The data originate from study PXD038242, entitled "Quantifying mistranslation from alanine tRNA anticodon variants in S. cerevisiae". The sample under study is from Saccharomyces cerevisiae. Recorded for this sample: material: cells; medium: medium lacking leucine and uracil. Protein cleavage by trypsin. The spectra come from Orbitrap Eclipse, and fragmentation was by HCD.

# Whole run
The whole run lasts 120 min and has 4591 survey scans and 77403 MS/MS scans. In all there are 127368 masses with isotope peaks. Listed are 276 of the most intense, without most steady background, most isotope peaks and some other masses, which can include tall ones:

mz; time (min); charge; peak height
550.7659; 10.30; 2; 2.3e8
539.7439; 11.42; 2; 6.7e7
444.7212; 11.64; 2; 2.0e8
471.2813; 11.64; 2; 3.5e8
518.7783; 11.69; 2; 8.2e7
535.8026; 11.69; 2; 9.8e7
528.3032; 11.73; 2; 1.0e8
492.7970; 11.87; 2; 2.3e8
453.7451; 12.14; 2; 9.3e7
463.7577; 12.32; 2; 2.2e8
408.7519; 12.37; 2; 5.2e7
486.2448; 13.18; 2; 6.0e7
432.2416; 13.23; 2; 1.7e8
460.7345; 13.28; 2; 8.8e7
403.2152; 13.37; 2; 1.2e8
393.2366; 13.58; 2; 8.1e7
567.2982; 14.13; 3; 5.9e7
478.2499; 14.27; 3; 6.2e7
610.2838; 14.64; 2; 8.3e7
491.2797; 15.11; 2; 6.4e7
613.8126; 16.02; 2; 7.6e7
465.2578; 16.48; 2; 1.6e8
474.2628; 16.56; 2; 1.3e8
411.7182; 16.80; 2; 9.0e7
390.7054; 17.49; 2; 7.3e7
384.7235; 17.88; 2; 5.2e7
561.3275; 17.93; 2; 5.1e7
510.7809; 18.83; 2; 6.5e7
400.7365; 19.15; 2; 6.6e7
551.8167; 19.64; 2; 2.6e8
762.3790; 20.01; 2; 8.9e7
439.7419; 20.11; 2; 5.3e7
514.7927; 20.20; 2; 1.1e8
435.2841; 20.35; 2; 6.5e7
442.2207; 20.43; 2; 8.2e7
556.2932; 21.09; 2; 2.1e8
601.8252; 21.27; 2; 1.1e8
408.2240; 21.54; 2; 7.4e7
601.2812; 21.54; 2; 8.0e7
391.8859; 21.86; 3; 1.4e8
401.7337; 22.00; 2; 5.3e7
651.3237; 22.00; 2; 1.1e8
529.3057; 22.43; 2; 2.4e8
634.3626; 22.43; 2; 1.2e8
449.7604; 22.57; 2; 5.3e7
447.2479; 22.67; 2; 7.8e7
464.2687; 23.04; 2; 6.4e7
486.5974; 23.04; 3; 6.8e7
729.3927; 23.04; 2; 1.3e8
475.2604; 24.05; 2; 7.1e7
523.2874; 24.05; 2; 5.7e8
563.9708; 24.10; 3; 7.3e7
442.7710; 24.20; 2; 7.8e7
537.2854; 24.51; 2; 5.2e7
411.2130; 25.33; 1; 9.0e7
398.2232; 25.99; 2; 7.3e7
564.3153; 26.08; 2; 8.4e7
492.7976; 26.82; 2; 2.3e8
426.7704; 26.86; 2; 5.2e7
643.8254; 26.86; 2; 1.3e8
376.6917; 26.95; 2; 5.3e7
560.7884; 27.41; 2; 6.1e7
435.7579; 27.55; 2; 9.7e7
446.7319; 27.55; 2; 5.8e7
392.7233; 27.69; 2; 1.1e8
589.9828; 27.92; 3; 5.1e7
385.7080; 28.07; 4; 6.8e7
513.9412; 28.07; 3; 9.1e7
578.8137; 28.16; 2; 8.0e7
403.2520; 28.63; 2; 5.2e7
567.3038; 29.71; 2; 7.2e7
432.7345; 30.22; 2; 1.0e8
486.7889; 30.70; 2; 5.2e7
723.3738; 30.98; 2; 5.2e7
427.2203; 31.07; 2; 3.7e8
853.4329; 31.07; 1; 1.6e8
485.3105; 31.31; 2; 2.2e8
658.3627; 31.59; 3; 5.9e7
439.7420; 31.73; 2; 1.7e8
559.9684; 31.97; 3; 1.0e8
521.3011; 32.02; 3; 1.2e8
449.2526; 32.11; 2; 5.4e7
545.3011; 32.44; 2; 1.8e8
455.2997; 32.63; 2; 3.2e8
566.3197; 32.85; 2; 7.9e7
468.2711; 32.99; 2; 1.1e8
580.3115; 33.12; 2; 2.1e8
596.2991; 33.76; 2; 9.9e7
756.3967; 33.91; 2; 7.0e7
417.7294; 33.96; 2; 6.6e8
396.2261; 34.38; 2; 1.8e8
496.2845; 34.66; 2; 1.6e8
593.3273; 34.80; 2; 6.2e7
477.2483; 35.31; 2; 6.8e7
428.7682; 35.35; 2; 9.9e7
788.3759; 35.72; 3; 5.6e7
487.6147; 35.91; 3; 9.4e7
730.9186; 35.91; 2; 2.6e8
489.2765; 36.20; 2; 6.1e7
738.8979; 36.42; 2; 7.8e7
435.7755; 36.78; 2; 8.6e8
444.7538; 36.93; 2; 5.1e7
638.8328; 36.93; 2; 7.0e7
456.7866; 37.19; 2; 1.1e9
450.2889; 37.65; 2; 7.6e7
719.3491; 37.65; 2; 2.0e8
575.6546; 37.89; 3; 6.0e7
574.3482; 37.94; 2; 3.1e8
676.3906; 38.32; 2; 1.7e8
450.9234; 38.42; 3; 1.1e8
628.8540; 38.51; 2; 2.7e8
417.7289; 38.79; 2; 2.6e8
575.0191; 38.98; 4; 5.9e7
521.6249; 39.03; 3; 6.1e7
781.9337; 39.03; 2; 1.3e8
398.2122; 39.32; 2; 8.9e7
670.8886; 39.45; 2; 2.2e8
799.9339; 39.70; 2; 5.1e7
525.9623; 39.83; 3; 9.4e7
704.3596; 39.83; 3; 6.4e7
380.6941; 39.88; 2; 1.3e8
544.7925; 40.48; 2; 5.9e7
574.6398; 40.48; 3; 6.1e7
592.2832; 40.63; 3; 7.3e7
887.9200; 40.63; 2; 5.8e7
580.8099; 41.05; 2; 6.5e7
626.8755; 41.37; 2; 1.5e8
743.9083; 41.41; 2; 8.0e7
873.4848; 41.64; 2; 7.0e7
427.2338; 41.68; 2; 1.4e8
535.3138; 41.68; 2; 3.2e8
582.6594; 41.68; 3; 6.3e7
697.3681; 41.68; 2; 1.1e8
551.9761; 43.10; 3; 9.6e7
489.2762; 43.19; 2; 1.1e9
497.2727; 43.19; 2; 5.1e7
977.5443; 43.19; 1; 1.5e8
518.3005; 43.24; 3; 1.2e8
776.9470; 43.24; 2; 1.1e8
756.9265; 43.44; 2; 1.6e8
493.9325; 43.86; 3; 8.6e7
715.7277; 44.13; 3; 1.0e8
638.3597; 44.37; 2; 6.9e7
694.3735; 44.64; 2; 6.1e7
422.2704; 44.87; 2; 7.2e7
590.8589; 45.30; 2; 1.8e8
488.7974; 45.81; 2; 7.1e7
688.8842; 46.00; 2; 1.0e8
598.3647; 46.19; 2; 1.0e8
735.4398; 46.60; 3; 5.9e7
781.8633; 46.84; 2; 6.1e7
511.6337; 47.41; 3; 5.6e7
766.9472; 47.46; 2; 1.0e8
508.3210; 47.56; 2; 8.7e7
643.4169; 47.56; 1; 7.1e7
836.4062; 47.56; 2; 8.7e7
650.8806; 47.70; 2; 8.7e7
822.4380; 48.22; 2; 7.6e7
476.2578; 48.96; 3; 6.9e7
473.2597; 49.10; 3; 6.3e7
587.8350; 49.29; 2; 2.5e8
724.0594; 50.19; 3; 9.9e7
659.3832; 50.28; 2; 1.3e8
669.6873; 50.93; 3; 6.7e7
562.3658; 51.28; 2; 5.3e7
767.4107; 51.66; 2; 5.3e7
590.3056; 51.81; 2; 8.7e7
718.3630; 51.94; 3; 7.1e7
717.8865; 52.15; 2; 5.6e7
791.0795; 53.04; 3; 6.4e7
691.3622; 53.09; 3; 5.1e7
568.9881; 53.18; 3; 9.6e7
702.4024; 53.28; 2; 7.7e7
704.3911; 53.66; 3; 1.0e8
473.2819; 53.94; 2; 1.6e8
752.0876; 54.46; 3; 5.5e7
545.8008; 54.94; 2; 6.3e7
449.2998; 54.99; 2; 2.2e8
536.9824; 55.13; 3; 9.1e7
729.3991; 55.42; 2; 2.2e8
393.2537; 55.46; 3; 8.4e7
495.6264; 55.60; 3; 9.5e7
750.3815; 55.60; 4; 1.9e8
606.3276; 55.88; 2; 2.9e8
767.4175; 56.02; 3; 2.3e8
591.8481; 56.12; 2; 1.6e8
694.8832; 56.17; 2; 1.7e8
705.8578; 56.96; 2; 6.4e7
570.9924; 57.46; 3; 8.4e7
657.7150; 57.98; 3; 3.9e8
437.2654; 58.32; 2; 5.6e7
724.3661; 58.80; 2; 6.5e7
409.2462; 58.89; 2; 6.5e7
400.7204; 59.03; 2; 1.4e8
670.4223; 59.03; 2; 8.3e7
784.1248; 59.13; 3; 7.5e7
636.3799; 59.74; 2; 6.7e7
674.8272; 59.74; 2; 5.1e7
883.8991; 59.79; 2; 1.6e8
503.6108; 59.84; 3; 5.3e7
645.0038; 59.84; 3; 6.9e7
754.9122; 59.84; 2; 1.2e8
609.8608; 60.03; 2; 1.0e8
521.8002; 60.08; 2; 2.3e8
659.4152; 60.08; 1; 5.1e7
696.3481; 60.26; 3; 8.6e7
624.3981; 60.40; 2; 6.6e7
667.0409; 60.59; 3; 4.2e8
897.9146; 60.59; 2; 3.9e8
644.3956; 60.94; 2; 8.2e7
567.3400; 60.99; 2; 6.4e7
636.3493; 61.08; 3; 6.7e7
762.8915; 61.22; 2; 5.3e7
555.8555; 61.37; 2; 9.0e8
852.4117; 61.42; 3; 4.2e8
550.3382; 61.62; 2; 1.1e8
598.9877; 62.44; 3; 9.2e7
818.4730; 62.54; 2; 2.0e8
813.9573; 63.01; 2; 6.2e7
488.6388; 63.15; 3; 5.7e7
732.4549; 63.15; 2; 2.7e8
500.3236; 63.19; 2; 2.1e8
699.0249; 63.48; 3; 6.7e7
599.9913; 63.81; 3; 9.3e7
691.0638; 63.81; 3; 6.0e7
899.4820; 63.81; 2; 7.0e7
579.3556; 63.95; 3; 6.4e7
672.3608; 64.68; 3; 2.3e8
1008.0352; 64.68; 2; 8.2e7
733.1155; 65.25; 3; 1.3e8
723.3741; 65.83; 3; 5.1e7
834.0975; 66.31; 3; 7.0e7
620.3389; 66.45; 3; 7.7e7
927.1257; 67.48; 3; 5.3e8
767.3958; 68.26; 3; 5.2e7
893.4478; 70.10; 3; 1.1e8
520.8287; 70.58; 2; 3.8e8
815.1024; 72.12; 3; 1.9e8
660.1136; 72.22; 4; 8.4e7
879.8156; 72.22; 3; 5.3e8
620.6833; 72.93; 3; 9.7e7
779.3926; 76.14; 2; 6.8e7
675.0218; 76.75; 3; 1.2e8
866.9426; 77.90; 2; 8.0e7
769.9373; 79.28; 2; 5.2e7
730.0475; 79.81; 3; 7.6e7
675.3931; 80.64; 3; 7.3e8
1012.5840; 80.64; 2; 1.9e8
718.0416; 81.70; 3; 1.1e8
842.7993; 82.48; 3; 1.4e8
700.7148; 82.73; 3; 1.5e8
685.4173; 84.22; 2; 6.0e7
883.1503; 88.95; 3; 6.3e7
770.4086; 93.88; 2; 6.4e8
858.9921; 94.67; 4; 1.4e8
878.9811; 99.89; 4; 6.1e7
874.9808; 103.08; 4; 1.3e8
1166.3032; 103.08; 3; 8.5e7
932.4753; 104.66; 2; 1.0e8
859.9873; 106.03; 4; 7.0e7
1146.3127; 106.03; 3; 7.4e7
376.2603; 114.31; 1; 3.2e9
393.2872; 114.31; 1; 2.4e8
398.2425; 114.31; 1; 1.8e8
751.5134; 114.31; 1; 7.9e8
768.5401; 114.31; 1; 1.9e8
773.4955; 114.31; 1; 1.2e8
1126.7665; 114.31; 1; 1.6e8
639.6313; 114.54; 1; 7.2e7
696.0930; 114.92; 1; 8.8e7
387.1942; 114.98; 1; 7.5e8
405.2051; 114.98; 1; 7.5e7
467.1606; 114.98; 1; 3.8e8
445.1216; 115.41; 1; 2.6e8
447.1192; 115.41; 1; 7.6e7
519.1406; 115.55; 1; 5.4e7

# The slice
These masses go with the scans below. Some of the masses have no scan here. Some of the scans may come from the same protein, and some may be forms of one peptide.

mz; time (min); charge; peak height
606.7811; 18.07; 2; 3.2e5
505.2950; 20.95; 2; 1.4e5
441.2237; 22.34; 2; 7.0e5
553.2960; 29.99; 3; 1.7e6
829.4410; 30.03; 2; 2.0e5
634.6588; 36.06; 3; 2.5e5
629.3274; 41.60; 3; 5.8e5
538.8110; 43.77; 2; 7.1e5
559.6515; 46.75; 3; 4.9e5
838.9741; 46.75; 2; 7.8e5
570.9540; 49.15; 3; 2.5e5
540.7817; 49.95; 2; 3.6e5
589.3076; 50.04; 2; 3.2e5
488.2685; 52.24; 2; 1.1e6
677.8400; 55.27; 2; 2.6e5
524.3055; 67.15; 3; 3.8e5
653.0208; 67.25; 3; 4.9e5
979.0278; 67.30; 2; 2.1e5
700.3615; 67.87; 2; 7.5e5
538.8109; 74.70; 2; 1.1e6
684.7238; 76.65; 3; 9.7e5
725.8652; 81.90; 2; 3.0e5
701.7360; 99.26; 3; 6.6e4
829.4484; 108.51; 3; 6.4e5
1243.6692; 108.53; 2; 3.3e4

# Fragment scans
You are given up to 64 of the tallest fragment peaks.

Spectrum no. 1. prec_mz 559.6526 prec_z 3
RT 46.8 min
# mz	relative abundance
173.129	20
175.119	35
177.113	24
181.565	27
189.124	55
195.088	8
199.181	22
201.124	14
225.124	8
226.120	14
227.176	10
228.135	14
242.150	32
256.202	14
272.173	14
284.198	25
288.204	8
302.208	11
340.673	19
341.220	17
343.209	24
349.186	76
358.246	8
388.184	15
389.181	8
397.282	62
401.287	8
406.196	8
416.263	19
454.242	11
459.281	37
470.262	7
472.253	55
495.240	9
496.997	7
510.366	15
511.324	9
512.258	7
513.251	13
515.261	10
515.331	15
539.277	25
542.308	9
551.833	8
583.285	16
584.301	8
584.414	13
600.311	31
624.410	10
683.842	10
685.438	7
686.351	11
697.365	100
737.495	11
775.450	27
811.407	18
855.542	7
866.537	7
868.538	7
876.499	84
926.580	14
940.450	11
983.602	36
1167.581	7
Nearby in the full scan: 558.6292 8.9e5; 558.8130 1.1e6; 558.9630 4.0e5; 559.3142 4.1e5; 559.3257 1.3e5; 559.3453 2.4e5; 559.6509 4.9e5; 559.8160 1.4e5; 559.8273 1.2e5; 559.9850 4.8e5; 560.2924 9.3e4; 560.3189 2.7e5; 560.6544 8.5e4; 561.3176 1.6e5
Labelled peaks: 697.365 y6, 349.186 y6(2+), 397.282 b3, 472.253 y4, 175.119 y1, 600.311 y5, 284.198 b5(2+), 343.209 y3, 199.181 a2, 340.673 y6-NH3(2+), 811.407 y7, 341.220 int(K(+42.01)LG), 583.285 y5-NH3, 510.366 b4, 226.120 int(PQ), 228.135 int(GK(+42.01)), 272.173 y2, 940.450 y8, 454.242 y4-H2O, 737.495 b6, 227.176 b2, 511.324 int(K(+42.01)LGK(+42.01)), 470.262 int(LGK(+42.01)E), 1167.581 y10, 866.537 b7
Peptide matches:
- ILK(+42.01)LGK(+42.01)ENPQEAPR - 0.90
Protein: SAGA complex/NuA4 acetyltransferase complex subunit TRA1 (TRA1, P38811)

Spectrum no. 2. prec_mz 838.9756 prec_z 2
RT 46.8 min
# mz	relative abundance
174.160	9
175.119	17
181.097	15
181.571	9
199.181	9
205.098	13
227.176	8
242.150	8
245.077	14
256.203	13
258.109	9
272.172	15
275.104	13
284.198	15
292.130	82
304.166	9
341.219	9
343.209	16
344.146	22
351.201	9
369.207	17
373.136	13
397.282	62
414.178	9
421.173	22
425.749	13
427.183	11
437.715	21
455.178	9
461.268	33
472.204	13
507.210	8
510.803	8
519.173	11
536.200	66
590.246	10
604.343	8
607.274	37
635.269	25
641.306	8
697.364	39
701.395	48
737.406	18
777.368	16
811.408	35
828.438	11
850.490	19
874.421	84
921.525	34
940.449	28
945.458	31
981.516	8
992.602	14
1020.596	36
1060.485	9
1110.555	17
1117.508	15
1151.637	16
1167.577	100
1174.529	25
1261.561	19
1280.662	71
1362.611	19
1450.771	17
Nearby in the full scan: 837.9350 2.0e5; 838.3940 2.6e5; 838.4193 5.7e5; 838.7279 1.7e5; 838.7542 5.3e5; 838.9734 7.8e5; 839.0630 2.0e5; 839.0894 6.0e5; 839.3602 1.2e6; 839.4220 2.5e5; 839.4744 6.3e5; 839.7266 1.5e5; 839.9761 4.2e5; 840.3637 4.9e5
Same neutral mass as scan 1, in a different charge state and at about the same time. The peaks in common include that scan's b3, y1, y2, y3, y6, y7, y8 and y10.
Labelled peaks: 1167.577 y10, 1280.662 y11, 397.282 b3, 697.364 y6, 811.408 y7, 940.449 y8, 1450.771 y12, 175.119 y1, 1110.555 y9, 343.209 y3, 272.172 y2, 199.181 a2, 341.219 int(K(+42.01)LG), 227.176 b2
Peptide matches:
- ILK(+42.01)LGK(+42.01)ENPQEAPR - 0.90
Protein: SAGA complex/NuA4 acetyltransferase complex subunit TRA1 (TRA1, P38811)

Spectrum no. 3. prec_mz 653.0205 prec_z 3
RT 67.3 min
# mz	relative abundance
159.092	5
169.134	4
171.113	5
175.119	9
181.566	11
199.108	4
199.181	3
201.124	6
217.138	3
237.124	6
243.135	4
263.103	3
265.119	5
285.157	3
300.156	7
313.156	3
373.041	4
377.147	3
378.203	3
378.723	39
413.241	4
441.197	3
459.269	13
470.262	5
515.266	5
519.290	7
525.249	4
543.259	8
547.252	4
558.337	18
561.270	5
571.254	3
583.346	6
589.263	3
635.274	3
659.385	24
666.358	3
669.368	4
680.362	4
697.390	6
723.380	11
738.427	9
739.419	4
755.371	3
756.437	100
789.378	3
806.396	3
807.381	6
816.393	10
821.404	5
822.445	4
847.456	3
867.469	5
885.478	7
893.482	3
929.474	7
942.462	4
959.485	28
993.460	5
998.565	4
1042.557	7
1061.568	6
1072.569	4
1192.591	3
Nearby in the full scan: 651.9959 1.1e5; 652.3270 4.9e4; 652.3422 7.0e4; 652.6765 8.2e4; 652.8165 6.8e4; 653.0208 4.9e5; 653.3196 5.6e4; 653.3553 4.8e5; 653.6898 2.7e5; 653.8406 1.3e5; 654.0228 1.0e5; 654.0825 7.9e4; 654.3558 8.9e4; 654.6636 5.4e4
Labelled peaks: 756.437 y6, 378.723 y6(2+), 959.485 b8, 659.385 y5, 558.337 y4, 459.269 y3, 175.119 y1, 738.427 y6-H2O, 885.478 y7, 300.156 int(EK(+42.01)), 201.124 int(TV), 697.390 b6, 583.346 b5, 561.270 int(EK(+42.01)NF), 867.469 y7-H2O, 470.262 int(GIEK(+42.01)), 171.113 b2, 413.241 b4, 998.565 y8, 680.362 b6-NH3, 942.462 b8-NH3, 243.135 int(IE), 199.108 int(PT), 1072.569 b9, 547.252 int(K(+42.01)NFD), 285.157 int(K(+42.01)N), 377.147 int(NFD), 263.103 int(FD)
Peptide matches:
- IGIEK(+42.01)NFDLEPTVNK(+42.01)R - 0.90
Protein: SAGA complex/NuA4 acetyltransferase complex subunit TRA1 (TRA1, P38811)

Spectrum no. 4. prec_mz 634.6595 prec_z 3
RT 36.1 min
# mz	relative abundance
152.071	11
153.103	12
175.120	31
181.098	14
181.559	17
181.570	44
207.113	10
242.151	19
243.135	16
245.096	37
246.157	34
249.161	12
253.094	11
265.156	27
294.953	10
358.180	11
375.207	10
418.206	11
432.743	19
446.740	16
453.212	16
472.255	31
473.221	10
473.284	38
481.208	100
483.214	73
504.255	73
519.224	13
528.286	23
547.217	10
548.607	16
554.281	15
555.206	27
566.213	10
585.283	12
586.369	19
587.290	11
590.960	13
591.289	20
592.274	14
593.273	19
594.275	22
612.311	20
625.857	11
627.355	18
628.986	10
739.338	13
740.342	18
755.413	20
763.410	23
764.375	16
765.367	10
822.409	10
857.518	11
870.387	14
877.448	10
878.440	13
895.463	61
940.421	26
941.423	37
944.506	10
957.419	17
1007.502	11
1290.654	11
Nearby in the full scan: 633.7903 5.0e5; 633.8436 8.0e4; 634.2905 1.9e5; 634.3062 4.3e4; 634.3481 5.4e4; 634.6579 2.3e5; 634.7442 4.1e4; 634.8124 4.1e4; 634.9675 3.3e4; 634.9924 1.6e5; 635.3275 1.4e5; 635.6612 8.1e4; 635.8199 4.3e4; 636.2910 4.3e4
Labelled peaks: 504.255 b8(2+), 895.463 y8, 245.096 b2, 528.286 b4, 755.413 b6, 612.311 y5, 242.151 y2-H2O, 627.355 b5, 446.740 b7(2+), 243.135 y2-NH3, 181.098 b2-CH4SO, 878.440 y8-NH3, 587.290 b10-H2O(2+), 1290.654 b11, 1007.502 b8, 358.180 b3, 628.986 p-NH3(3+), 877.448 y8-H2O
Peptide matches:
- PM(+15.99)IK(+42.01)VQHDPSVHTNQL - 0.98
Protein: NAD-dependent malic enzyme, mitochondrial (MAE1, P36013)

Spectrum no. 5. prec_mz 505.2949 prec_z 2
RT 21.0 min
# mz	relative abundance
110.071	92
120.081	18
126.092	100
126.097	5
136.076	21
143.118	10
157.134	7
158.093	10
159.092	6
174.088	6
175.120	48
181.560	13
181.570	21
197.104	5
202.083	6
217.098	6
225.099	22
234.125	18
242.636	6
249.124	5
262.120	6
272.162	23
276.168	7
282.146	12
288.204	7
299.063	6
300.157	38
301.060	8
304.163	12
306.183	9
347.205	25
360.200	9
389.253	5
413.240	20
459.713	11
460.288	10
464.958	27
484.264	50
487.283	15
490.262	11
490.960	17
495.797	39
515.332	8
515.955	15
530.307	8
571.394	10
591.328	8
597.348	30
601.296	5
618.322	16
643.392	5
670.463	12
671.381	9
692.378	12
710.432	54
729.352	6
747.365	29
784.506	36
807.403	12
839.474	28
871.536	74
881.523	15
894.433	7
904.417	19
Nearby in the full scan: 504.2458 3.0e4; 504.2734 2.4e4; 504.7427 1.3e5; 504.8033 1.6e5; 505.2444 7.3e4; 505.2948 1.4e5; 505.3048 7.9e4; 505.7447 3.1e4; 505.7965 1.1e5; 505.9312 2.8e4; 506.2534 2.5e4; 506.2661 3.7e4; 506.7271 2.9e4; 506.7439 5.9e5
Labelled peaks: 126.092 Imm-K(ac)-NH3, 110.071 Imm-H, 710.432 y6, 484.264 y4, 175.120 y1, 300.157 b2, 597.348 y5, 839.474 y7, 347.205 y3, 272.162 a2, 413.240 b3, 234.125 y4-NH3(2+), 282.146 b2-H2O, 158.093 y1-NH3, 143.118 a1, 276.168 y2, 242.636 y4(2+)
Peptide matches:
- K(+42.01)ELLHATR - 0.99
Protein: SAGA complex/NuA4 acetyltransferase complex subunit TRA1 (TRA1, P38811)
Likely also present: NSDTMATIR, 2+, precursor 504.74. Ions: 202.083 b2, 288.204 y2, 389.253 y3, 460.288 y4, 591.328 y5, 692.378 y6, 807.403 y7, 894.433 y8

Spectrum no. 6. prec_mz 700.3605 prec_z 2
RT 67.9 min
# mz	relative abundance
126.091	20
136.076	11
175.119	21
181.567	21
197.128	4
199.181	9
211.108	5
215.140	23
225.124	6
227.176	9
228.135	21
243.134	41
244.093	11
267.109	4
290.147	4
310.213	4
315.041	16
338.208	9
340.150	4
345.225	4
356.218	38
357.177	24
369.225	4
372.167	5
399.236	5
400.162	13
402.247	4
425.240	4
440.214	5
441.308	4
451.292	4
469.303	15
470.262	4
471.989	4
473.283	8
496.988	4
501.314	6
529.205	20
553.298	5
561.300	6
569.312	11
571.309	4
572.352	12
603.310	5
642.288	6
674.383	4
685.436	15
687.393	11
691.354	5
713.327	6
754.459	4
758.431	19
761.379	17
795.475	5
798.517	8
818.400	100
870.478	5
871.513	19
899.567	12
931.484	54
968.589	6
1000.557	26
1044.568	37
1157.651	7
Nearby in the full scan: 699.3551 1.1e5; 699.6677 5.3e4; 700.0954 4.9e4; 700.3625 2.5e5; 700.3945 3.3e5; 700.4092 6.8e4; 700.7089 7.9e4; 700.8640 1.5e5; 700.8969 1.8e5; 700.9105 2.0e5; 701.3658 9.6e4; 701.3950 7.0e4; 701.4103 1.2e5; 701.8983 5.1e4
Labelled peaks: 1000.557 y8, 175.119 y1, 529.205 b4, 871.513 y7, 758.431 y6, 400.162 b3, 136.076 Imm-Y, 569.312 y9(2+), 687.393 y5, 642.288 b5, 713.327 b6, 501.314 y4, 691.354 p-H2O(2+), 372.167 a3, 402.247 y3
Peptide matches:
- (+42.01)-GYHEIAWVINR - 0.70
Protein: SAGA complex/NuA4 acetyltransferase complex subunit TRA1 (TRA1, P38811), if the peptide is right

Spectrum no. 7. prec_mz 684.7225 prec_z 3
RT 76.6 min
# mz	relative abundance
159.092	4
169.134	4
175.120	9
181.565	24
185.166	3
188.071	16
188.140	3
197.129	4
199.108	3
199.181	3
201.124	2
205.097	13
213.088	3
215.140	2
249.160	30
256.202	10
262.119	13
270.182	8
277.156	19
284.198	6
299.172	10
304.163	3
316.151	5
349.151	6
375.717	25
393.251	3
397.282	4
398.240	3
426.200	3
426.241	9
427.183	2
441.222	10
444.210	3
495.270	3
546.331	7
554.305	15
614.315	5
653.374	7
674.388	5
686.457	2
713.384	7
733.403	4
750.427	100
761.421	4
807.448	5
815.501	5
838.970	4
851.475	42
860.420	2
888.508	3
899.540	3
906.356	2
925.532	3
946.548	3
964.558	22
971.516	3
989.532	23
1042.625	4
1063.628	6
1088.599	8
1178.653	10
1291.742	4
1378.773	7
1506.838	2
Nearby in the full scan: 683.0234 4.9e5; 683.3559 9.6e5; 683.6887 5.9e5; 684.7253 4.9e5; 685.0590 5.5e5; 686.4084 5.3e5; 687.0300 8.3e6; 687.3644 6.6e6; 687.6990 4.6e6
Labelled peaks: 750.427 y6, 851.475 y7, 249.160 a2, 375.717 y6(2+), 989.532 b8, 964.558 y8, 277.156 b2, 554.305 y4, 441.222 y3, 299.172 int(K(+42.01)Q), 1178.653 y10, 175.120 y1, 426.241 y7(2+), 270.182 int(VK(+42.01)), 1088.599 b9, 653.374 y5, 1378.773 y12, 546.331 b4, 1063.628 y9, 316.151 int(SLD), 674.388 b5, 733.403 y6-NH3, 761.421 b6, 838.970 y14(2+), 197.129 int(PV), 169.134 int(PV-CO), 1291.742 y11, 398.240 int(VK(+42.01)Q), 444.210 int(QSLD), 971.516 b8-H2O, 495.270 b8(2+), 888.508 y15(2+), 199.108 int(TP), 304.163 y2, 946.548 y8-H2O, 201.124 int(SL), 1506.838 y13, 215.140 int(LT)
Peptide matches:
- YLVK(+42.01)QSLDVLTPVLHER - 0.99
Protein: SAGA complex/NuA4 acetyltransferase complex subunit TRA1 (TRA1, P38811)

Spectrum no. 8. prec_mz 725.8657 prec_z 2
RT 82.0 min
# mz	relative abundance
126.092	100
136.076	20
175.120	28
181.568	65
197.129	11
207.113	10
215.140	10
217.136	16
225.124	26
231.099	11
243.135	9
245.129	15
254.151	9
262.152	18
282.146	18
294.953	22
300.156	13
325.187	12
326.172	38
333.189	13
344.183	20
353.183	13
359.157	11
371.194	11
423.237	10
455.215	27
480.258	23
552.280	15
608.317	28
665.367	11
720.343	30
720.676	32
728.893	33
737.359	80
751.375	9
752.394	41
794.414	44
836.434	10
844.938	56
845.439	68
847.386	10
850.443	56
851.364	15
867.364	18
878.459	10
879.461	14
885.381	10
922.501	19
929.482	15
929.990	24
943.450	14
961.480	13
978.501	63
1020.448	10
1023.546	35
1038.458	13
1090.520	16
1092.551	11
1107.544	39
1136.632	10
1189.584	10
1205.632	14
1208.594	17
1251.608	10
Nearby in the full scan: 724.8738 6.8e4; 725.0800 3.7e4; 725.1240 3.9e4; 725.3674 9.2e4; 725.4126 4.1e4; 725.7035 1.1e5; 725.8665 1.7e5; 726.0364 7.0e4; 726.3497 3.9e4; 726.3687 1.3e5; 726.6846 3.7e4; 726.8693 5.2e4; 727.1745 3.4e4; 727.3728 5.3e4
Labelled peaks: 737.359 y6, 978.501 y8, 850.443 y7, 1107.544 y9, 326.172 b3-H2O, 608.317 y5, 175.120 y1, 455.215 b4-H2O, 225.124 b2-H2O, 480.258 y4, 344.183 b3, 262.152 y2, 1208.594 y10, 1090.520 y9-NH3, 353.183 int(EQI-H2O), 961.480 y8-NH3, 333.189 y3, 371.194 int(EQI), 359.157 int(TEQ), 1189.584 b10, 215.140 a2, 243.135 b2
Peptide matches:
- (+42.01)-SLTEQIEQFASR - 0.99
Protein: SAGA complex/NuA4 acetyltransferase complex subunit TRA1 (TRA1, P38811)

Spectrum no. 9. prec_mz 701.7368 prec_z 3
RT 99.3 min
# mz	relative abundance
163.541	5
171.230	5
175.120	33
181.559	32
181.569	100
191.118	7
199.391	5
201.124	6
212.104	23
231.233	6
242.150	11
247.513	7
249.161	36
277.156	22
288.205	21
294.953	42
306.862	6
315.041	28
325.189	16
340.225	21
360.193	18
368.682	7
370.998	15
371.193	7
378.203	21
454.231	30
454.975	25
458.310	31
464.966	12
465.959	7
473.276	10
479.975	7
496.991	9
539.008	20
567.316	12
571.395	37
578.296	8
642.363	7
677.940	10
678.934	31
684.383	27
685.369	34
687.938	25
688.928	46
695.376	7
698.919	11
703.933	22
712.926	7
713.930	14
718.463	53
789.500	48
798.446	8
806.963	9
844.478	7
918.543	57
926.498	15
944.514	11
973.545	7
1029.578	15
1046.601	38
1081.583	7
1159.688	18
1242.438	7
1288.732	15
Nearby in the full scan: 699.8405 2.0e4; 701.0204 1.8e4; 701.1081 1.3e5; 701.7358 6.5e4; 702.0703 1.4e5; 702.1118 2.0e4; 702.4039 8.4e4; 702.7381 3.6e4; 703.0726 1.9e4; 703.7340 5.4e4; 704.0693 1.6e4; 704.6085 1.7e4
Labelled peaks: 918.543 y7, 718.463 y5, 789.500 y6, 1046.601 y8, 571.395 y4, 249.161 a2, 175.120 y1, 458.310 y3, 454.231 int(PNIE), 212.104 int(PN), 277.156 b2, 288.205 y2, 378.203 b3, 360.193 b3-H2O, 1159.688 y9, 325.189 int(LPN), 926.498 b8-H2O, 1029.578 y8-NH3, 1288.732 y10, 567.316 int(PNIEI), 944.514 b8, 242.150 int(IQ), 473.276 b4-H2O, 806.963 y13(2+), 798.446 b7-NH3, 695.376 int(PNIEIQ), 371.193 int(EIQ)
Peptide matches:
- IYTLPNIEIQEAFLK(+42.01)LR - 0.99
Protein: SAGA complex/NuA4 acetyltransferase complex subunit TRA1 (TRA1, P38811)

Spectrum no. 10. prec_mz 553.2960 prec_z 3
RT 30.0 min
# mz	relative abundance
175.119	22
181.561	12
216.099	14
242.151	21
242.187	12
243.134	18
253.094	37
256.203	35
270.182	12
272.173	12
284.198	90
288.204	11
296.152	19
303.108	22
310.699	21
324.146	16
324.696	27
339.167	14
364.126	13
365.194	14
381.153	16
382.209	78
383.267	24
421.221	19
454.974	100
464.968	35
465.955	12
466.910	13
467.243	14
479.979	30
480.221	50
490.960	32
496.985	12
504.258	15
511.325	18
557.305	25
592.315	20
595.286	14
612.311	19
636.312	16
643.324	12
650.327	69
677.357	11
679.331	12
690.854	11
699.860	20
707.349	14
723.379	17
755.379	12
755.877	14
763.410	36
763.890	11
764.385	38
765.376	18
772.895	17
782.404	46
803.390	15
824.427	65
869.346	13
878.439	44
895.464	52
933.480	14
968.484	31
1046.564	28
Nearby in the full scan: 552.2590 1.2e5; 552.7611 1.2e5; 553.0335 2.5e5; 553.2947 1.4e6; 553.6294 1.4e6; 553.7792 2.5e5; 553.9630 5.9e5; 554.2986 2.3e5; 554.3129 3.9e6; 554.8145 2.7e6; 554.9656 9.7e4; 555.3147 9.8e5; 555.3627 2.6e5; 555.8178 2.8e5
Relative to scan 4, the neutral mass is about 244.09 Da lighter. The peaks in common include scan 4's y5 and y8. Moved by the same mass, divided by the ion's charge: that scan's b4 to 284.198 (b2 here), b5 to 383.267 (b3 here), b6 to 511.325 (b4 here), b7(2+) to 324.696 (b5(2+) here), b8 to 763.410 (b6 here).
Labelled peaks: 284.198 b2, 382.209 b6(2+), 895.464 y8, 480.221 int(VQHD), 878.439 y8-NH3, 764.385 y13-NH3(2+), 763.410 b6, 256.203 a2, 1046.564 b9, 324.696 b5(2+), 383.267 b3, 242.151 y2-H2O, 699.860 b12(2+), 592.315 b10(2+), 612.311 y5, 421.221 int(PSVH), 511.325 b4, 243.134 y2-NH3, 772.895 y13(2+), 636.312 int(PSVHTN), 381.153 int(QHD), 595.286 y5-NH3, 365.194 int(VQH), 755.877 b13-NH3(2+) isotope, 755.379 b13-NH3(2+), 679.331 y12-NH3(2+), 690.854 b12-H2O(2+), 763.890 b13(2+)
Peptide matches:
- IK(+42.01)VQHDPSVHTNQL - 0.90
- (+42.01)-IKVQHDPSVHTNQL - 0.05
Protein: NAD-dependent malic enzyme, mitochondrial (MAE1, P36013)

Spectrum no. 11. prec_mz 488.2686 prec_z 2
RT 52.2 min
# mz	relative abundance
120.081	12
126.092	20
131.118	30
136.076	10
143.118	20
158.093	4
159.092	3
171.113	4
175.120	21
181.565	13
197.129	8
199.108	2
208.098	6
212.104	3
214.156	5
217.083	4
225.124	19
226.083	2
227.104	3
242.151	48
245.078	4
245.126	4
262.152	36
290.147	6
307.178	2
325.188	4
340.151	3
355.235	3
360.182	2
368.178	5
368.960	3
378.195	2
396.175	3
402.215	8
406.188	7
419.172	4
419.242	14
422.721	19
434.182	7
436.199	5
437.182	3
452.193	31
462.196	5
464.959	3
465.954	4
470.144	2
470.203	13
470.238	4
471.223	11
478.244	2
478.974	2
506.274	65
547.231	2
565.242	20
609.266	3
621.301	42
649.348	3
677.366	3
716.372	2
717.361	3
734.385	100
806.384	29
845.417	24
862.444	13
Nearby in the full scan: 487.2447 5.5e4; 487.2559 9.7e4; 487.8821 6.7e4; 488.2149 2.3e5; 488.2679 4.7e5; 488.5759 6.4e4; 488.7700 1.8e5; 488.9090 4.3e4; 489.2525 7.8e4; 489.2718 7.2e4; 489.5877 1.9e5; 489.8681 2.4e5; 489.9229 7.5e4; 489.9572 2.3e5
Labelled peaks: 734.385 y6, 506.274 y4, 242.151 b2, 621.301 y5, 845.417 y7-NH3, 175.120 y1, 225.124 b2-NH3, 422.721 y7-H2O(2+), 419.242 y3, 862.444 y7, 120.081 Imm-F, 402.215 y3-NH3, 214.156 a2, 158.093 y1-NH3, 245.126 y4-NH3(2+), 717.361 y6-NH3, 355.235 b3, 716.372 y6-H2O
Peptide matches:
- LQLDSPFR - 0.99
Protein: SAGA complex/NuA4 acetyltransferase complex subunit TRA1 (TRA1, P38811)

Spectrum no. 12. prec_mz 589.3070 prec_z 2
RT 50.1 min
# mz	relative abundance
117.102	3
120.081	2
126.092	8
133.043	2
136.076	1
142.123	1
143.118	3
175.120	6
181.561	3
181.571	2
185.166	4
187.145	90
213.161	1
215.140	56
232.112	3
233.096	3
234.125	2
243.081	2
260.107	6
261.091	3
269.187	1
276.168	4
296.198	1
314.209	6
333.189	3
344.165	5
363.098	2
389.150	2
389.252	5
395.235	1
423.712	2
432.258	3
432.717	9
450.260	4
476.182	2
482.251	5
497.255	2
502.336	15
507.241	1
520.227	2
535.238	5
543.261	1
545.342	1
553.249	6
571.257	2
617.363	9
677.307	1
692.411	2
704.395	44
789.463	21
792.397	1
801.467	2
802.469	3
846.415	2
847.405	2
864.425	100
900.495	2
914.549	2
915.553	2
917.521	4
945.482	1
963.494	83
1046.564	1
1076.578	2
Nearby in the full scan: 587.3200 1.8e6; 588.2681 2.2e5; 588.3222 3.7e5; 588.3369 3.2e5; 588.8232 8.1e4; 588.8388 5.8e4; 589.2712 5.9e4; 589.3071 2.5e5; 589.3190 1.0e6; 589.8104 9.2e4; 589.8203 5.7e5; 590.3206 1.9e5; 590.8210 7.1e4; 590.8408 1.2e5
Labelled peaks: 789.463 y7, 175.120 y1, 276.168 y2, 450.260 y8-H2O(2+), 917.521 y8, 233.096 a2, 333.189 y3, 261.091 b2, 432.258 y4, 120.081 Imm-F, 243.081 b2-H2O, 692.411 y6, 389.150 b3, 900.495 y8-NH3, 545.342 y5, 395.235 y7(2+), 1046.564 y9
Peptide matches:
- MEQPFLVGTR - 0.90
Protein: SAGA complex/NuA4 acetyltransferase complex subunit TRA1 (TRA1, P38811)

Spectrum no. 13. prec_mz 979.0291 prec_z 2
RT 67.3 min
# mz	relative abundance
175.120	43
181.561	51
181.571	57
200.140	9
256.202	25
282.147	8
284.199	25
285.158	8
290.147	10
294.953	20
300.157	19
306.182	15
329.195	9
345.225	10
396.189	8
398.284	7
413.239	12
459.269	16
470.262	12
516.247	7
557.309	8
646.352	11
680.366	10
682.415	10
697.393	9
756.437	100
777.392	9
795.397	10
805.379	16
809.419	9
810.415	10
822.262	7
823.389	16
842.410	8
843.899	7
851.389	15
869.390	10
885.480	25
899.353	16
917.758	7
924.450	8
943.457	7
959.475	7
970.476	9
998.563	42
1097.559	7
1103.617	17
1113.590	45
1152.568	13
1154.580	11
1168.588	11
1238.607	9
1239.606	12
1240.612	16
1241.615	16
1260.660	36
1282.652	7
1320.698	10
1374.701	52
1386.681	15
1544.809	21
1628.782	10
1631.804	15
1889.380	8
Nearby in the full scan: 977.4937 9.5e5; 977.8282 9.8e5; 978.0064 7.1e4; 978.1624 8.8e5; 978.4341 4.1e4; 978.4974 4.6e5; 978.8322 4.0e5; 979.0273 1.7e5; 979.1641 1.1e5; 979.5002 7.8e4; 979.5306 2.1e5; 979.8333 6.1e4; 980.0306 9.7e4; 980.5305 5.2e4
Same neutral mass as scan 3, at another charge and at about the same time. Shared peaks include scan 3's b4, b6, b8, y1, y3, y6, y7 and y8.
Labelled peaks: 756.437 y6, 1374.701 y11, 1113.590 y9, 175.120 y1, 998.563 y8, 1260.660 y10, 284.199 b3, 885.480 y7, 256.202 a3, 1544.809 y12, 300.157 int(EK(+42.01)), 459.269 y3, 470.262 int(GIEK(+42.01)), 413.239 b4, 345.225 y2, 680.366 b6-NH3, 697.393 b6, 282.147 int(EK(+42.01)-H2O), 285.158 int(K(+42.01)N), 959.475 b8
Peptide matches:
- IGIEK(+42.01)NFDLEPTVNK(+42.01)R - 0.90
Protein: SAGA complex/NuA4 acetyltransferase complex subunit TRA1 (TRA1, P38811)

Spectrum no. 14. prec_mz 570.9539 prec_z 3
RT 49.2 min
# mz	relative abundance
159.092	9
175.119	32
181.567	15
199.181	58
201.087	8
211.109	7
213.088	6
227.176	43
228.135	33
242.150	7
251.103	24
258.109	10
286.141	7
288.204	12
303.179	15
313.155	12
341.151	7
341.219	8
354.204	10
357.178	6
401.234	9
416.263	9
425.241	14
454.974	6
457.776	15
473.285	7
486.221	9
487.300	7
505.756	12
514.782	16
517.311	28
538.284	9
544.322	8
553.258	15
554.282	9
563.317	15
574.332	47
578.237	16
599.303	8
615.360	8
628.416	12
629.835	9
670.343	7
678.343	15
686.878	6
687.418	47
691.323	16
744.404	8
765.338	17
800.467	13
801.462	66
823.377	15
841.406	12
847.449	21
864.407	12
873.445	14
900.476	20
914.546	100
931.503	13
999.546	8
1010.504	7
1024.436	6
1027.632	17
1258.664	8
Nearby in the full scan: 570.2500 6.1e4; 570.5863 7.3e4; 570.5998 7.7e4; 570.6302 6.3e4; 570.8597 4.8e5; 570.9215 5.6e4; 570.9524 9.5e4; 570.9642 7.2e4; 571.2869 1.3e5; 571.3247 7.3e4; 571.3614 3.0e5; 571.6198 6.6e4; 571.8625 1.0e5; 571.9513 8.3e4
Labelled peaks: 574.332 y5, 687.418 y6, 175.119 y1, 847.449 y7, 765.338 b6, 553.258 b4, 864.407 b7, 487.300 y4, 1024.436 b8
Peptide matches:
- K(+42.01)HNMPDVC(+57.02)ISQLAR - 0.98
Protein: SAGA complex/NuA4 acetyltransferase complex subunit TRA1 (TRA1, P38811)

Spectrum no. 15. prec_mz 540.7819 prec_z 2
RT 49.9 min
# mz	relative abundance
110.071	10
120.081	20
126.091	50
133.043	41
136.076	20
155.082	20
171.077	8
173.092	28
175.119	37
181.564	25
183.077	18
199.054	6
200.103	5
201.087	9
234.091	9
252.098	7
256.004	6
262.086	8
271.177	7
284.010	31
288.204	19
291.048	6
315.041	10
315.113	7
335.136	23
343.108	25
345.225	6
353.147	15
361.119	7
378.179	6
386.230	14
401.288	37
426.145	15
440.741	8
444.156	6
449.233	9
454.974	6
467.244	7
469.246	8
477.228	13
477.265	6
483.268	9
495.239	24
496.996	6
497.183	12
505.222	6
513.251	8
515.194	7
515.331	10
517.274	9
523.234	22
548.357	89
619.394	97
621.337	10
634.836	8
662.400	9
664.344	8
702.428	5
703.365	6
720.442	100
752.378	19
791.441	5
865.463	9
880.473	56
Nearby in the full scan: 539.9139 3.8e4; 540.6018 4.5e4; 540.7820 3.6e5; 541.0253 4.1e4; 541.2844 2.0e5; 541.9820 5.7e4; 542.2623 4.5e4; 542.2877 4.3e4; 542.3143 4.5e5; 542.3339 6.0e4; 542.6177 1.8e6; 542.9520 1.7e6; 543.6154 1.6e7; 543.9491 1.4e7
Labelled peaks: 720.442 y6, 619.394 y5, 548.357 y4, 880.473 y7, 133.043 Imm-C(cam), 401.288 y3, 175.119 y1, 173.092 a2, 343.108 b3-H2O, 120.081 Imm-F, 288.204 y2, 183.077 b2-H2O, 201.087 b2, 234.091 int(C(+57.02)T-CO), 440.741 y7(2+), 262.086 int(C(+57.02)T), 515.194 b5-H2O, 361.119 b3, 271.177 y2-NH3, 444.156 b4-H2O, 702.428 y6-H2O
Peptide matches:
- EAC(+57.02)TAFLIR - 0.99
Protein: SAGA complex/NuA4 acetyltransferase complex subunit TRA1 (TRA1, P38811)

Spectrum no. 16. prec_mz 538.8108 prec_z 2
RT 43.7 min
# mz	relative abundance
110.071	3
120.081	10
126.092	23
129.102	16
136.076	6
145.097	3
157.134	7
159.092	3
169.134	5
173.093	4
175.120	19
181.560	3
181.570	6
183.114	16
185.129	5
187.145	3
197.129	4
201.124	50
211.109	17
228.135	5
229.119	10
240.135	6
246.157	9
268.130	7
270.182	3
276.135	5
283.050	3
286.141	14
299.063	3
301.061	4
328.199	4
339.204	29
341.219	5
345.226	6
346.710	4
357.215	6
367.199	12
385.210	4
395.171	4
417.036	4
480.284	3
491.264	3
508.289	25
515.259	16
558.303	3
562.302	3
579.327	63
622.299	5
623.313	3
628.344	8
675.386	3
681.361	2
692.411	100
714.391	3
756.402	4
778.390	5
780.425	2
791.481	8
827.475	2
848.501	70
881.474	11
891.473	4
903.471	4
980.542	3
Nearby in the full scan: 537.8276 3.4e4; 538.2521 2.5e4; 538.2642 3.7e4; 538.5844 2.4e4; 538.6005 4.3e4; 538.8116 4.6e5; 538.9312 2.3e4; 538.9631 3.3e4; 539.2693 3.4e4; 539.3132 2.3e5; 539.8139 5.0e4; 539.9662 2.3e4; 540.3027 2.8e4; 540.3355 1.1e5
Labelled peaks: 692.411 y5, 848.501 y7, 579.327 y4, 201.124 a2, 508.289 y3, 126.092 Imm-K(ac)-NH3, 175.120 y1, 211.109 b2-H2O, 286.141 b3, 367.199 b4-H2O, 229.119 b2, 791.481 y6, 157.134 int(LA-CO), 268.130 b3-H2O, 357.215 a4, 345.226 y2, 136.076 Imm-Y, 185.129 int(LA), 341.219 int(GVLA), 328.199 y2-NH3, 346.710 y5(2+), 385.210 b4, 480.284 b5-H2O, 714.391 b7-H2O, 491.264 y3-NH3, 675.386 y5-NH3, 562.302 y4-NH3, 270.182 int(GVL)
Peptide matches:
- EVGVLAYK(+42.01)R - 0.99
Protein: SAGA complex/NuA4 acetyltransferase complex subunit TRA1 (TRA1, P38811)

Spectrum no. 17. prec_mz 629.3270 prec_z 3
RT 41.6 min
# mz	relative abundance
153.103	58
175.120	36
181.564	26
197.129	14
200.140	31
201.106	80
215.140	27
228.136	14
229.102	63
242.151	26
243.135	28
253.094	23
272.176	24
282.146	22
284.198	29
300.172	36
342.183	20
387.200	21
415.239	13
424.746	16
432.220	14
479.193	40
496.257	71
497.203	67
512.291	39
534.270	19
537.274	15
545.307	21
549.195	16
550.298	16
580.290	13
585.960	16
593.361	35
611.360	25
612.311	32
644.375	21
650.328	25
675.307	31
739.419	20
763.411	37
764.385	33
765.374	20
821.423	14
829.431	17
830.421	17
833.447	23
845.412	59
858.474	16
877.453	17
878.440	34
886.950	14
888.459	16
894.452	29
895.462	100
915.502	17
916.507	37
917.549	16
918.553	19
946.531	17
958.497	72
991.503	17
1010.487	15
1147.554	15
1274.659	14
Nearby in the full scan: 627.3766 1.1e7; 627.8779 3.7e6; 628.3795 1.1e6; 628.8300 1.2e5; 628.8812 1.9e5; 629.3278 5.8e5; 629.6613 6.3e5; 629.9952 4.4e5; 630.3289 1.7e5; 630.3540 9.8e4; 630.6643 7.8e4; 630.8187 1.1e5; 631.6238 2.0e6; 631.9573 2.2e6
Relative to scan 4, the neutral mass is about 16.00 Da lighter. Shared peaks include scan 4's y5 and y8. Shifted by that mass: that scan's b2 to 229.102, b3 to 342.183, b4 to 512.291, b5 to 611.360, b6 to 739.419.
Labelled peaks: 895.462 y8, 201.106 a2, 496.257 b8(2+), 229.102 b2, 512.291 b4, 878.440 y8-NH3, 764.385 y13-NH3(2+), 612.311 y5, 243.135 y2-NH3, 242.151 y2-H2O, 611.360 b5, 342.183 b3, 739.419 b6, 991.503 b8, 877.453 y8-H2O, 829.431 y14(2+), 858.474 b7-H2O, 1010.487 y9, 1147.554 y10, 1274.659 b11, 415.239 int(MIK(+42.01))
Peptide matches:
- PMIK(+42.01)VQHDPSVHTNQL - 0.99
Protein: NAD-dependent malic enzyme, mitochondrial (MAE1, P36013)

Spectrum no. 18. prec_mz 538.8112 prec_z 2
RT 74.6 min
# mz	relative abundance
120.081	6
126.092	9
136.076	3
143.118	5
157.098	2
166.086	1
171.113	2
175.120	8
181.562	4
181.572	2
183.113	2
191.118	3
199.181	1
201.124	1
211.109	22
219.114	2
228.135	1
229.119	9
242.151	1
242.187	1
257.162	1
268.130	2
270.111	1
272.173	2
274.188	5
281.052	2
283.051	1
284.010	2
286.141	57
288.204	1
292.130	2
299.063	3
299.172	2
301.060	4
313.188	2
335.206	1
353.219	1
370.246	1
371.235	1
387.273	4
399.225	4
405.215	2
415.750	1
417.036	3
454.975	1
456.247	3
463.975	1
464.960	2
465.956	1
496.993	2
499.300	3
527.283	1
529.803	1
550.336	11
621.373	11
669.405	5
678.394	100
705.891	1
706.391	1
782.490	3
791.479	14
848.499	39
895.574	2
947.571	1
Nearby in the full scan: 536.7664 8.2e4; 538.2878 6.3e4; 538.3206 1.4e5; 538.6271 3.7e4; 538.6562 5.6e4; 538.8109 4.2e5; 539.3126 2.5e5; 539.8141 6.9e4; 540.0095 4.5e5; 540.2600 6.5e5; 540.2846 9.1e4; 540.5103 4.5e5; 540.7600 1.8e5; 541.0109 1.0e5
Labelled peaks: 678.394 y5, 286.141 b3, 848.499 y7, 211.109 b2-H2O, 791.479 y6, 229.119 b2, 126.092 Imm-K(ac)-NH3, 175.120 y1, 143.118 Imm-K(ac), 399.225 b4, 136.076 Imm-Y, 171.113 int(GL), 405.215 int(AYK(+42.01)), 157.098 int(VG), 268.130 b3-H2O, 529.803 p-H2O(2+), 201.124 a2, 947.571 y8
Peptide matches:
- EVGLVAYK(+42.01)R - 0.45
- EVGVLAYK(+42.01)R - 0.25

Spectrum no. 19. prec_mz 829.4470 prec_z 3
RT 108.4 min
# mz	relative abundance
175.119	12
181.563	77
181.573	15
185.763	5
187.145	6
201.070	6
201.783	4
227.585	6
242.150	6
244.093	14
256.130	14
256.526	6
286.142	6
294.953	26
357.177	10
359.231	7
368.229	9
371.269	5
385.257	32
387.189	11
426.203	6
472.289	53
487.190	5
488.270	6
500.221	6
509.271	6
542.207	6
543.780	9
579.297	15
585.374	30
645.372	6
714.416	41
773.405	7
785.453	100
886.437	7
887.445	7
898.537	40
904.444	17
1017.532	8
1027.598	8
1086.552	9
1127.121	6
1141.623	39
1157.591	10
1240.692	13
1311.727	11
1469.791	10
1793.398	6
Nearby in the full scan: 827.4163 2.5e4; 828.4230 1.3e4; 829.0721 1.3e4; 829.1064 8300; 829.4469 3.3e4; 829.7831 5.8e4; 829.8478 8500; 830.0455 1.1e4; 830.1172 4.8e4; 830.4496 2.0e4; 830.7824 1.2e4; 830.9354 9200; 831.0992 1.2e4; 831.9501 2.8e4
Labelled peaks: 785.453 y7, 472.289 y4, 714.416 y6, 898.537 y8, 1141.623 y10, 385.257 y3, 585.374 y5, 904.444 b8, 579.297 b11-H2O(2+), 256.130 b3-H2O, 244.093 int(DQ), 1240.692 y11, 175.119 y1, 387.189 int(TDK(+42.01)), 1311.727 y12, 1157.591 b11-H2O, 357.177 int(DQL), 1469.791 y14, 1086.552 b10-H2O, 543.780 b10-H2O(2+), 368.229 y3-NH3, 1017.532 b9, 773.405 b7, 887.445 b8-H2O isotope, 886.437 b8-H2O, 509.271 b9(2+), 488.270 b5, 242.150 int(QL), 286.142 int(DK(+42.01))
Peptide matches:
- ATTITDK(+42.01)MISAAVDQLAELSPLR - 0.99
Protein: NAD-dependent malic enzyme, mitochondrial (MAE1, P36013)

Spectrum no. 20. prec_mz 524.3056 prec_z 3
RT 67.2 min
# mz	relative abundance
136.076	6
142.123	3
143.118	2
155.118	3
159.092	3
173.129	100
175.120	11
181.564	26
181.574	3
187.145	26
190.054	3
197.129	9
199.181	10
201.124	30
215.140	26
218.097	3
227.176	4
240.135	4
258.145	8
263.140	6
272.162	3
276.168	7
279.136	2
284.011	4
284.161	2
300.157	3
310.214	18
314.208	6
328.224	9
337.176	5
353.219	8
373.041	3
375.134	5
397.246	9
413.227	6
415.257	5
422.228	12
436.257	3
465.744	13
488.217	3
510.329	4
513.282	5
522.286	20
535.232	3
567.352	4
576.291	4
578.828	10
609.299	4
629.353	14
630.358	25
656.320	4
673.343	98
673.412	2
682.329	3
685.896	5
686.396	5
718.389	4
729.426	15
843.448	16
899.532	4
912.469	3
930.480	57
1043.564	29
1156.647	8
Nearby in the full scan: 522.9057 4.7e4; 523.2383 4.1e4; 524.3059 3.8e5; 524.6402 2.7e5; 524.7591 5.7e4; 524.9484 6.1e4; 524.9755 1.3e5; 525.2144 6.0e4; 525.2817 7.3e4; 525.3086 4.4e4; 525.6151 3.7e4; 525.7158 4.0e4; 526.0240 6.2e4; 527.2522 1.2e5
Labelled peaks: 173.129 a2, 673.343 y5, 930.480 y7, 201.124 b2, 1043.564 y8, 187.145 int(IT-CO), 215.140 int(IT), 522.286 y8(2+), 310.214 int(IIT-H2O), 843.448 y6, 629.353 y10(2+), 465.744 y7(2+), 422.228 y6(2+), 175.120 y1, 578.828 y9(2+), 199.181 int(II-CO), 397.246 b4-H2O, 328.224 int(IIT), 197.129 int(IT-H2O), 1156.647 y9, 258.145 int(SK(+42.01)), 276.168 y2, 413.227 y3, 136.076 Imm-Y, 314.208 b3, 337.176 y5(2+), 415.257 b4, 686.396 y11(2+) isotope, 685.896 y11(2+), 513.282 y8-H2O(2+), 576.291 y4, 240.135 int(SK(+42.01)-H2O), 227.176 int(II), 510.329 b5-H2O, 656.320 y5-NH3, 912.469 y7-H2O, 143.118 Imm-K(ac)
Peptide matches:
- SIITLLSK(+42.01)PYHTR - 0.99
Protein: SAGA complex/NuA4 acetyltransferase complex subunit TRA1 (TRA1, P38811)

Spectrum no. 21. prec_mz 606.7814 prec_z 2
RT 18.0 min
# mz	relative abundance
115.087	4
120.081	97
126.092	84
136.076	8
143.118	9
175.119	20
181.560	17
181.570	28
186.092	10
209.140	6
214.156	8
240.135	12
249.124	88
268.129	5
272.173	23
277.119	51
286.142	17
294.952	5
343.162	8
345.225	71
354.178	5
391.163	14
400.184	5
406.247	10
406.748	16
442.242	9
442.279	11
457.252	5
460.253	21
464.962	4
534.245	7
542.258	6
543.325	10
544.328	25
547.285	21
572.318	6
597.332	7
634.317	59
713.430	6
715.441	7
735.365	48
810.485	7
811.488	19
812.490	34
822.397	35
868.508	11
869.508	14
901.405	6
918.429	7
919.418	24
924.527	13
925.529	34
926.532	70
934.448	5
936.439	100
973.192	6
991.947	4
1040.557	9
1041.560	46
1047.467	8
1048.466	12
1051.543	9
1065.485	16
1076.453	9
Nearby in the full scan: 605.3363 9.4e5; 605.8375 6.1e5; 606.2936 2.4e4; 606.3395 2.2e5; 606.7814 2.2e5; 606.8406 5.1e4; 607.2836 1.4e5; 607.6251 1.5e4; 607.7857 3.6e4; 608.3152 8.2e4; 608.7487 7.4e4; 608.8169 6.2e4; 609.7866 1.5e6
Labelled peaks: 936.439 y9, 120.081 Imm-F, 249.124 a2, 345.225 y3, 634.317 y6, 277.119 b2, 735.365 y7, 822.397 y8, 919.418 y9-NH3, 547.285 y5, 460.253 y4, 175.119 y1, 286.142 int(N(+0.98)GL), 1065.485 y10, 391.163 b3, 1048.466 y10-NH3, 442.242 y4-H2O, 1047.467 y10-H2O, 918.429 y9-H2O
Peptide matches:
- FENSTSSN(+0.98)GLR - 0.99
Protein: SAGA complex/NuA4 acetyltransferase complex subunit TRA1 (TRA1, P38811)

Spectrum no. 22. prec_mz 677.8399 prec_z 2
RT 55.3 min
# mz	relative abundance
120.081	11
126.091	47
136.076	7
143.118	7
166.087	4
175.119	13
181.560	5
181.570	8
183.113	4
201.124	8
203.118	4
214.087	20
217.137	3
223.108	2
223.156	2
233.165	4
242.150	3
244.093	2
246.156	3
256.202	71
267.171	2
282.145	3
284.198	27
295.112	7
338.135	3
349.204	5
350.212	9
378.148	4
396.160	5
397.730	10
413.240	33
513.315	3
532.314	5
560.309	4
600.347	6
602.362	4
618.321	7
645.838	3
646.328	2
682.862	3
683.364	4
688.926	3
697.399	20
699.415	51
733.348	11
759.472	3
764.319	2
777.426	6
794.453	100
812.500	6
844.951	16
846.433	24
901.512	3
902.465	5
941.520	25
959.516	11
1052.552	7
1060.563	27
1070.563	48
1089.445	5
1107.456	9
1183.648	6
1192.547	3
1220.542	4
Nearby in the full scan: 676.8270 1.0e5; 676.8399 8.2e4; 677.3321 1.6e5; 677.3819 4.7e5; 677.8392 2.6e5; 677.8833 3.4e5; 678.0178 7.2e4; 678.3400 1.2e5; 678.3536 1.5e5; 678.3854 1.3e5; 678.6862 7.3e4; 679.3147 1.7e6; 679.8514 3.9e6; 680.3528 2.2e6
Labelled peaks: 1060.563 y9, 846.433 y7, 175.119 y1, 733.348 y6, 120.081 Imm-F, 959.516 y8, 295.112 b2, 618.321 y5, 396.160 b3, 378.148 b3-H2O, 645.838 p-CH4SO(2+)
Peptide matches:
- FM(+15.99)TILDNSLER - 0.99
Protein: SAGA complex/NuA4 acetyltransferase complex subunit TRA1 (TRA1, P38811)

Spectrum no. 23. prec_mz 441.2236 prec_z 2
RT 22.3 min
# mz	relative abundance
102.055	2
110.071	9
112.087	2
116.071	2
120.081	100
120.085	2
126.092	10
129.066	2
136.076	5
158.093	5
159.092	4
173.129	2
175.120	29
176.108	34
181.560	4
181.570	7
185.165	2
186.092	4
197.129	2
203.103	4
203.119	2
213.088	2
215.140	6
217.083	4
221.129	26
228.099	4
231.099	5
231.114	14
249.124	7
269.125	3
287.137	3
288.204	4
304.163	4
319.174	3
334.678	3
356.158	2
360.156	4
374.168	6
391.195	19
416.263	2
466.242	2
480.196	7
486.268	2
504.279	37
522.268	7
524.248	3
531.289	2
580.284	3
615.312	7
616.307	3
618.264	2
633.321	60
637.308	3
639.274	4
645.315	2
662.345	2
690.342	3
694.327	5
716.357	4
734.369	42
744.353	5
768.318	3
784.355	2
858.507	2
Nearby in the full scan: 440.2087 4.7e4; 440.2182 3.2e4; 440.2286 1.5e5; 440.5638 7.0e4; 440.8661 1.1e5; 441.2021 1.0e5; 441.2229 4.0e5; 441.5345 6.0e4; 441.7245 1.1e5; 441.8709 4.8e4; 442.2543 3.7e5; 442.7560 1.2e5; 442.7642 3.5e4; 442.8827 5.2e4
Labelled peaks: 120.081 Imm-F, 633.321 y5, 734.369 y6, 504.279 y4, 175.120 y1, 221.129 a2, 391.195 y3, 231.114 b2-H2O, 615.312 y5-H2O, 249.124 b2, 374.168 y3-NH3, 231.099 int(TE), 158.093 y1-NH3, 360.156 b3-H2O, 203.103 int(TE-CO), 716.357 y6-H2O, 217.083 int(SE), 304.163 y2, 287.137 y2-NH3, 102.055 Imm-E, 213.088 int(TE-H2O), 486.268 y4-H2O, 112.087 Imm-R-NH3
Peptide matches:
- FTELSER - 0.98
Protein: SAGA complex/NuA4 acetyltransferase complex subunit TRA1 (TRA1, P38811)
Likely also present: HGGGGGGFGGGGFGSR, 3+, precursor 440.87. Ions: 319.174 y3, 466.242 y4, 480.196 b7, 580.284 y6, 637.308 y7, 694.327 y8

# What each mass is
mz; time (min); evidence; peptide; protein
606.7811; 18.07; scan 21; FENSTSSN(+0.98)GLR; TRA1
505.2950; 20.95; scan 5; K(+42.01)ELLHATR; TRA1
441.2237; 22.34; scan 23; FTELSER; TRA1
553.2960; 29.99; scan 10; IK(+42.01)VQHDPSVHTNQL (site uncertain); MAE1
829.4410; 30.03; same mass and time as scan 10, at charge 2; IK(+42.01)VQHDPSVHTNQL (site uncertain); MAE1
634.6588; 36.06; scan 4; PM(+15.99)IK(+42.01)VQHDPSVHTNQL; MAE1
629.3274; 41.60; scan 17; PMIK(+42.01)VQHDPSVHTNQL; MAE1
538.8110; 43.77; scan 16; EVGVLAYK(+42.01)R; TRA1
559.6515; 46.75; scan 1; ILK(+42.01)LGK(+42.01)ENPQEAPR; TRA1
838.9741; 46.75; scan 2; ILK(+42.01)LGK(+42.01)ENPQEAPR; TRA1
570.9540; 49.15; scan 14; K(+42.01)HNMPDVC(+57.02)ISQLAR; TRA1
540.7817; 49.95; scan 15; EAC(+57.02)TAFLIR; TRA1
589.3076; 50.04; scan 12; MEQPFLVGTR; TRA1
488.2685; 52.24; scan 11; LQLDSPFR; TRA1
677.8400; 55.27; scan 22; FM(+15.99)TILDNSLER; TRA1
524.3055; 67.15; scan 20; SIITLLSK(+42.01)PYHTR; TRA1
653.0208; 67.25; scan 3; IGIEK(+42.01)NFDLEPTVNK(+42.01)R; TRA1
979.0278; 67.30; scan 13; IGIEK(+42.01)NFDLEPTVNK(+42.01)R; TRA1
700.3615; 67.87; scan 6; (+42.01)-GYHEIAWVINR (uncertain); TRA1, if the peptide is right
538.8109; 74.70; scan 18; EVGLVAYK(+42.01)R (only a guess); -
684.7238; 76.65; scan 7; YLVK(+42.01)QSLDVLTPVLHER; TRA1
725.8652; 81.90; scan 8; (+42.01)-SLTEQIEQFASR; TRA1
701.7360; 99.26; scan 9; IYTLPNIEIQEAFLK(+42.01)LR; TRA1
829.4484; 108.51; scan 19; ATTITDK(+42.01)MISAAVDQLAELSPLR; MAE1
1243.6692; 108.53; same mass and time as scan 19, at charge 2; ATTITDK(+42.01)MISAAVDQLAELSPLR; MAE1

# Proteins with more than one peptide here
- Scans 1, 2, 3, 5, 7, 8, 9, 11, 12, 13, 14, 15, 16, 20, 21, 22 and 23: 15 peptides of SAGA complex/NuA4 acetyltransferase complex subunit TRA1 (TRA1, P38811). These scans cover residues 2-13, 205-215, 345-352, 446-459, 1055-1070, 1162-1170, 1586-1593, 1732-1738, 1940-1956, 2094-2102, 2416-2425, 2435-2445, 2582-2594 and 2956-2986 of its 3744 residues. Scan 6 may belong here too.
- Scans 4, 10, 17 and 19: 3 peptides of NAD-dependent malic enzyme, mitochondrial (MAE1, P36013). These scans cover residues 556-578 and 654-669 of its 669 residues.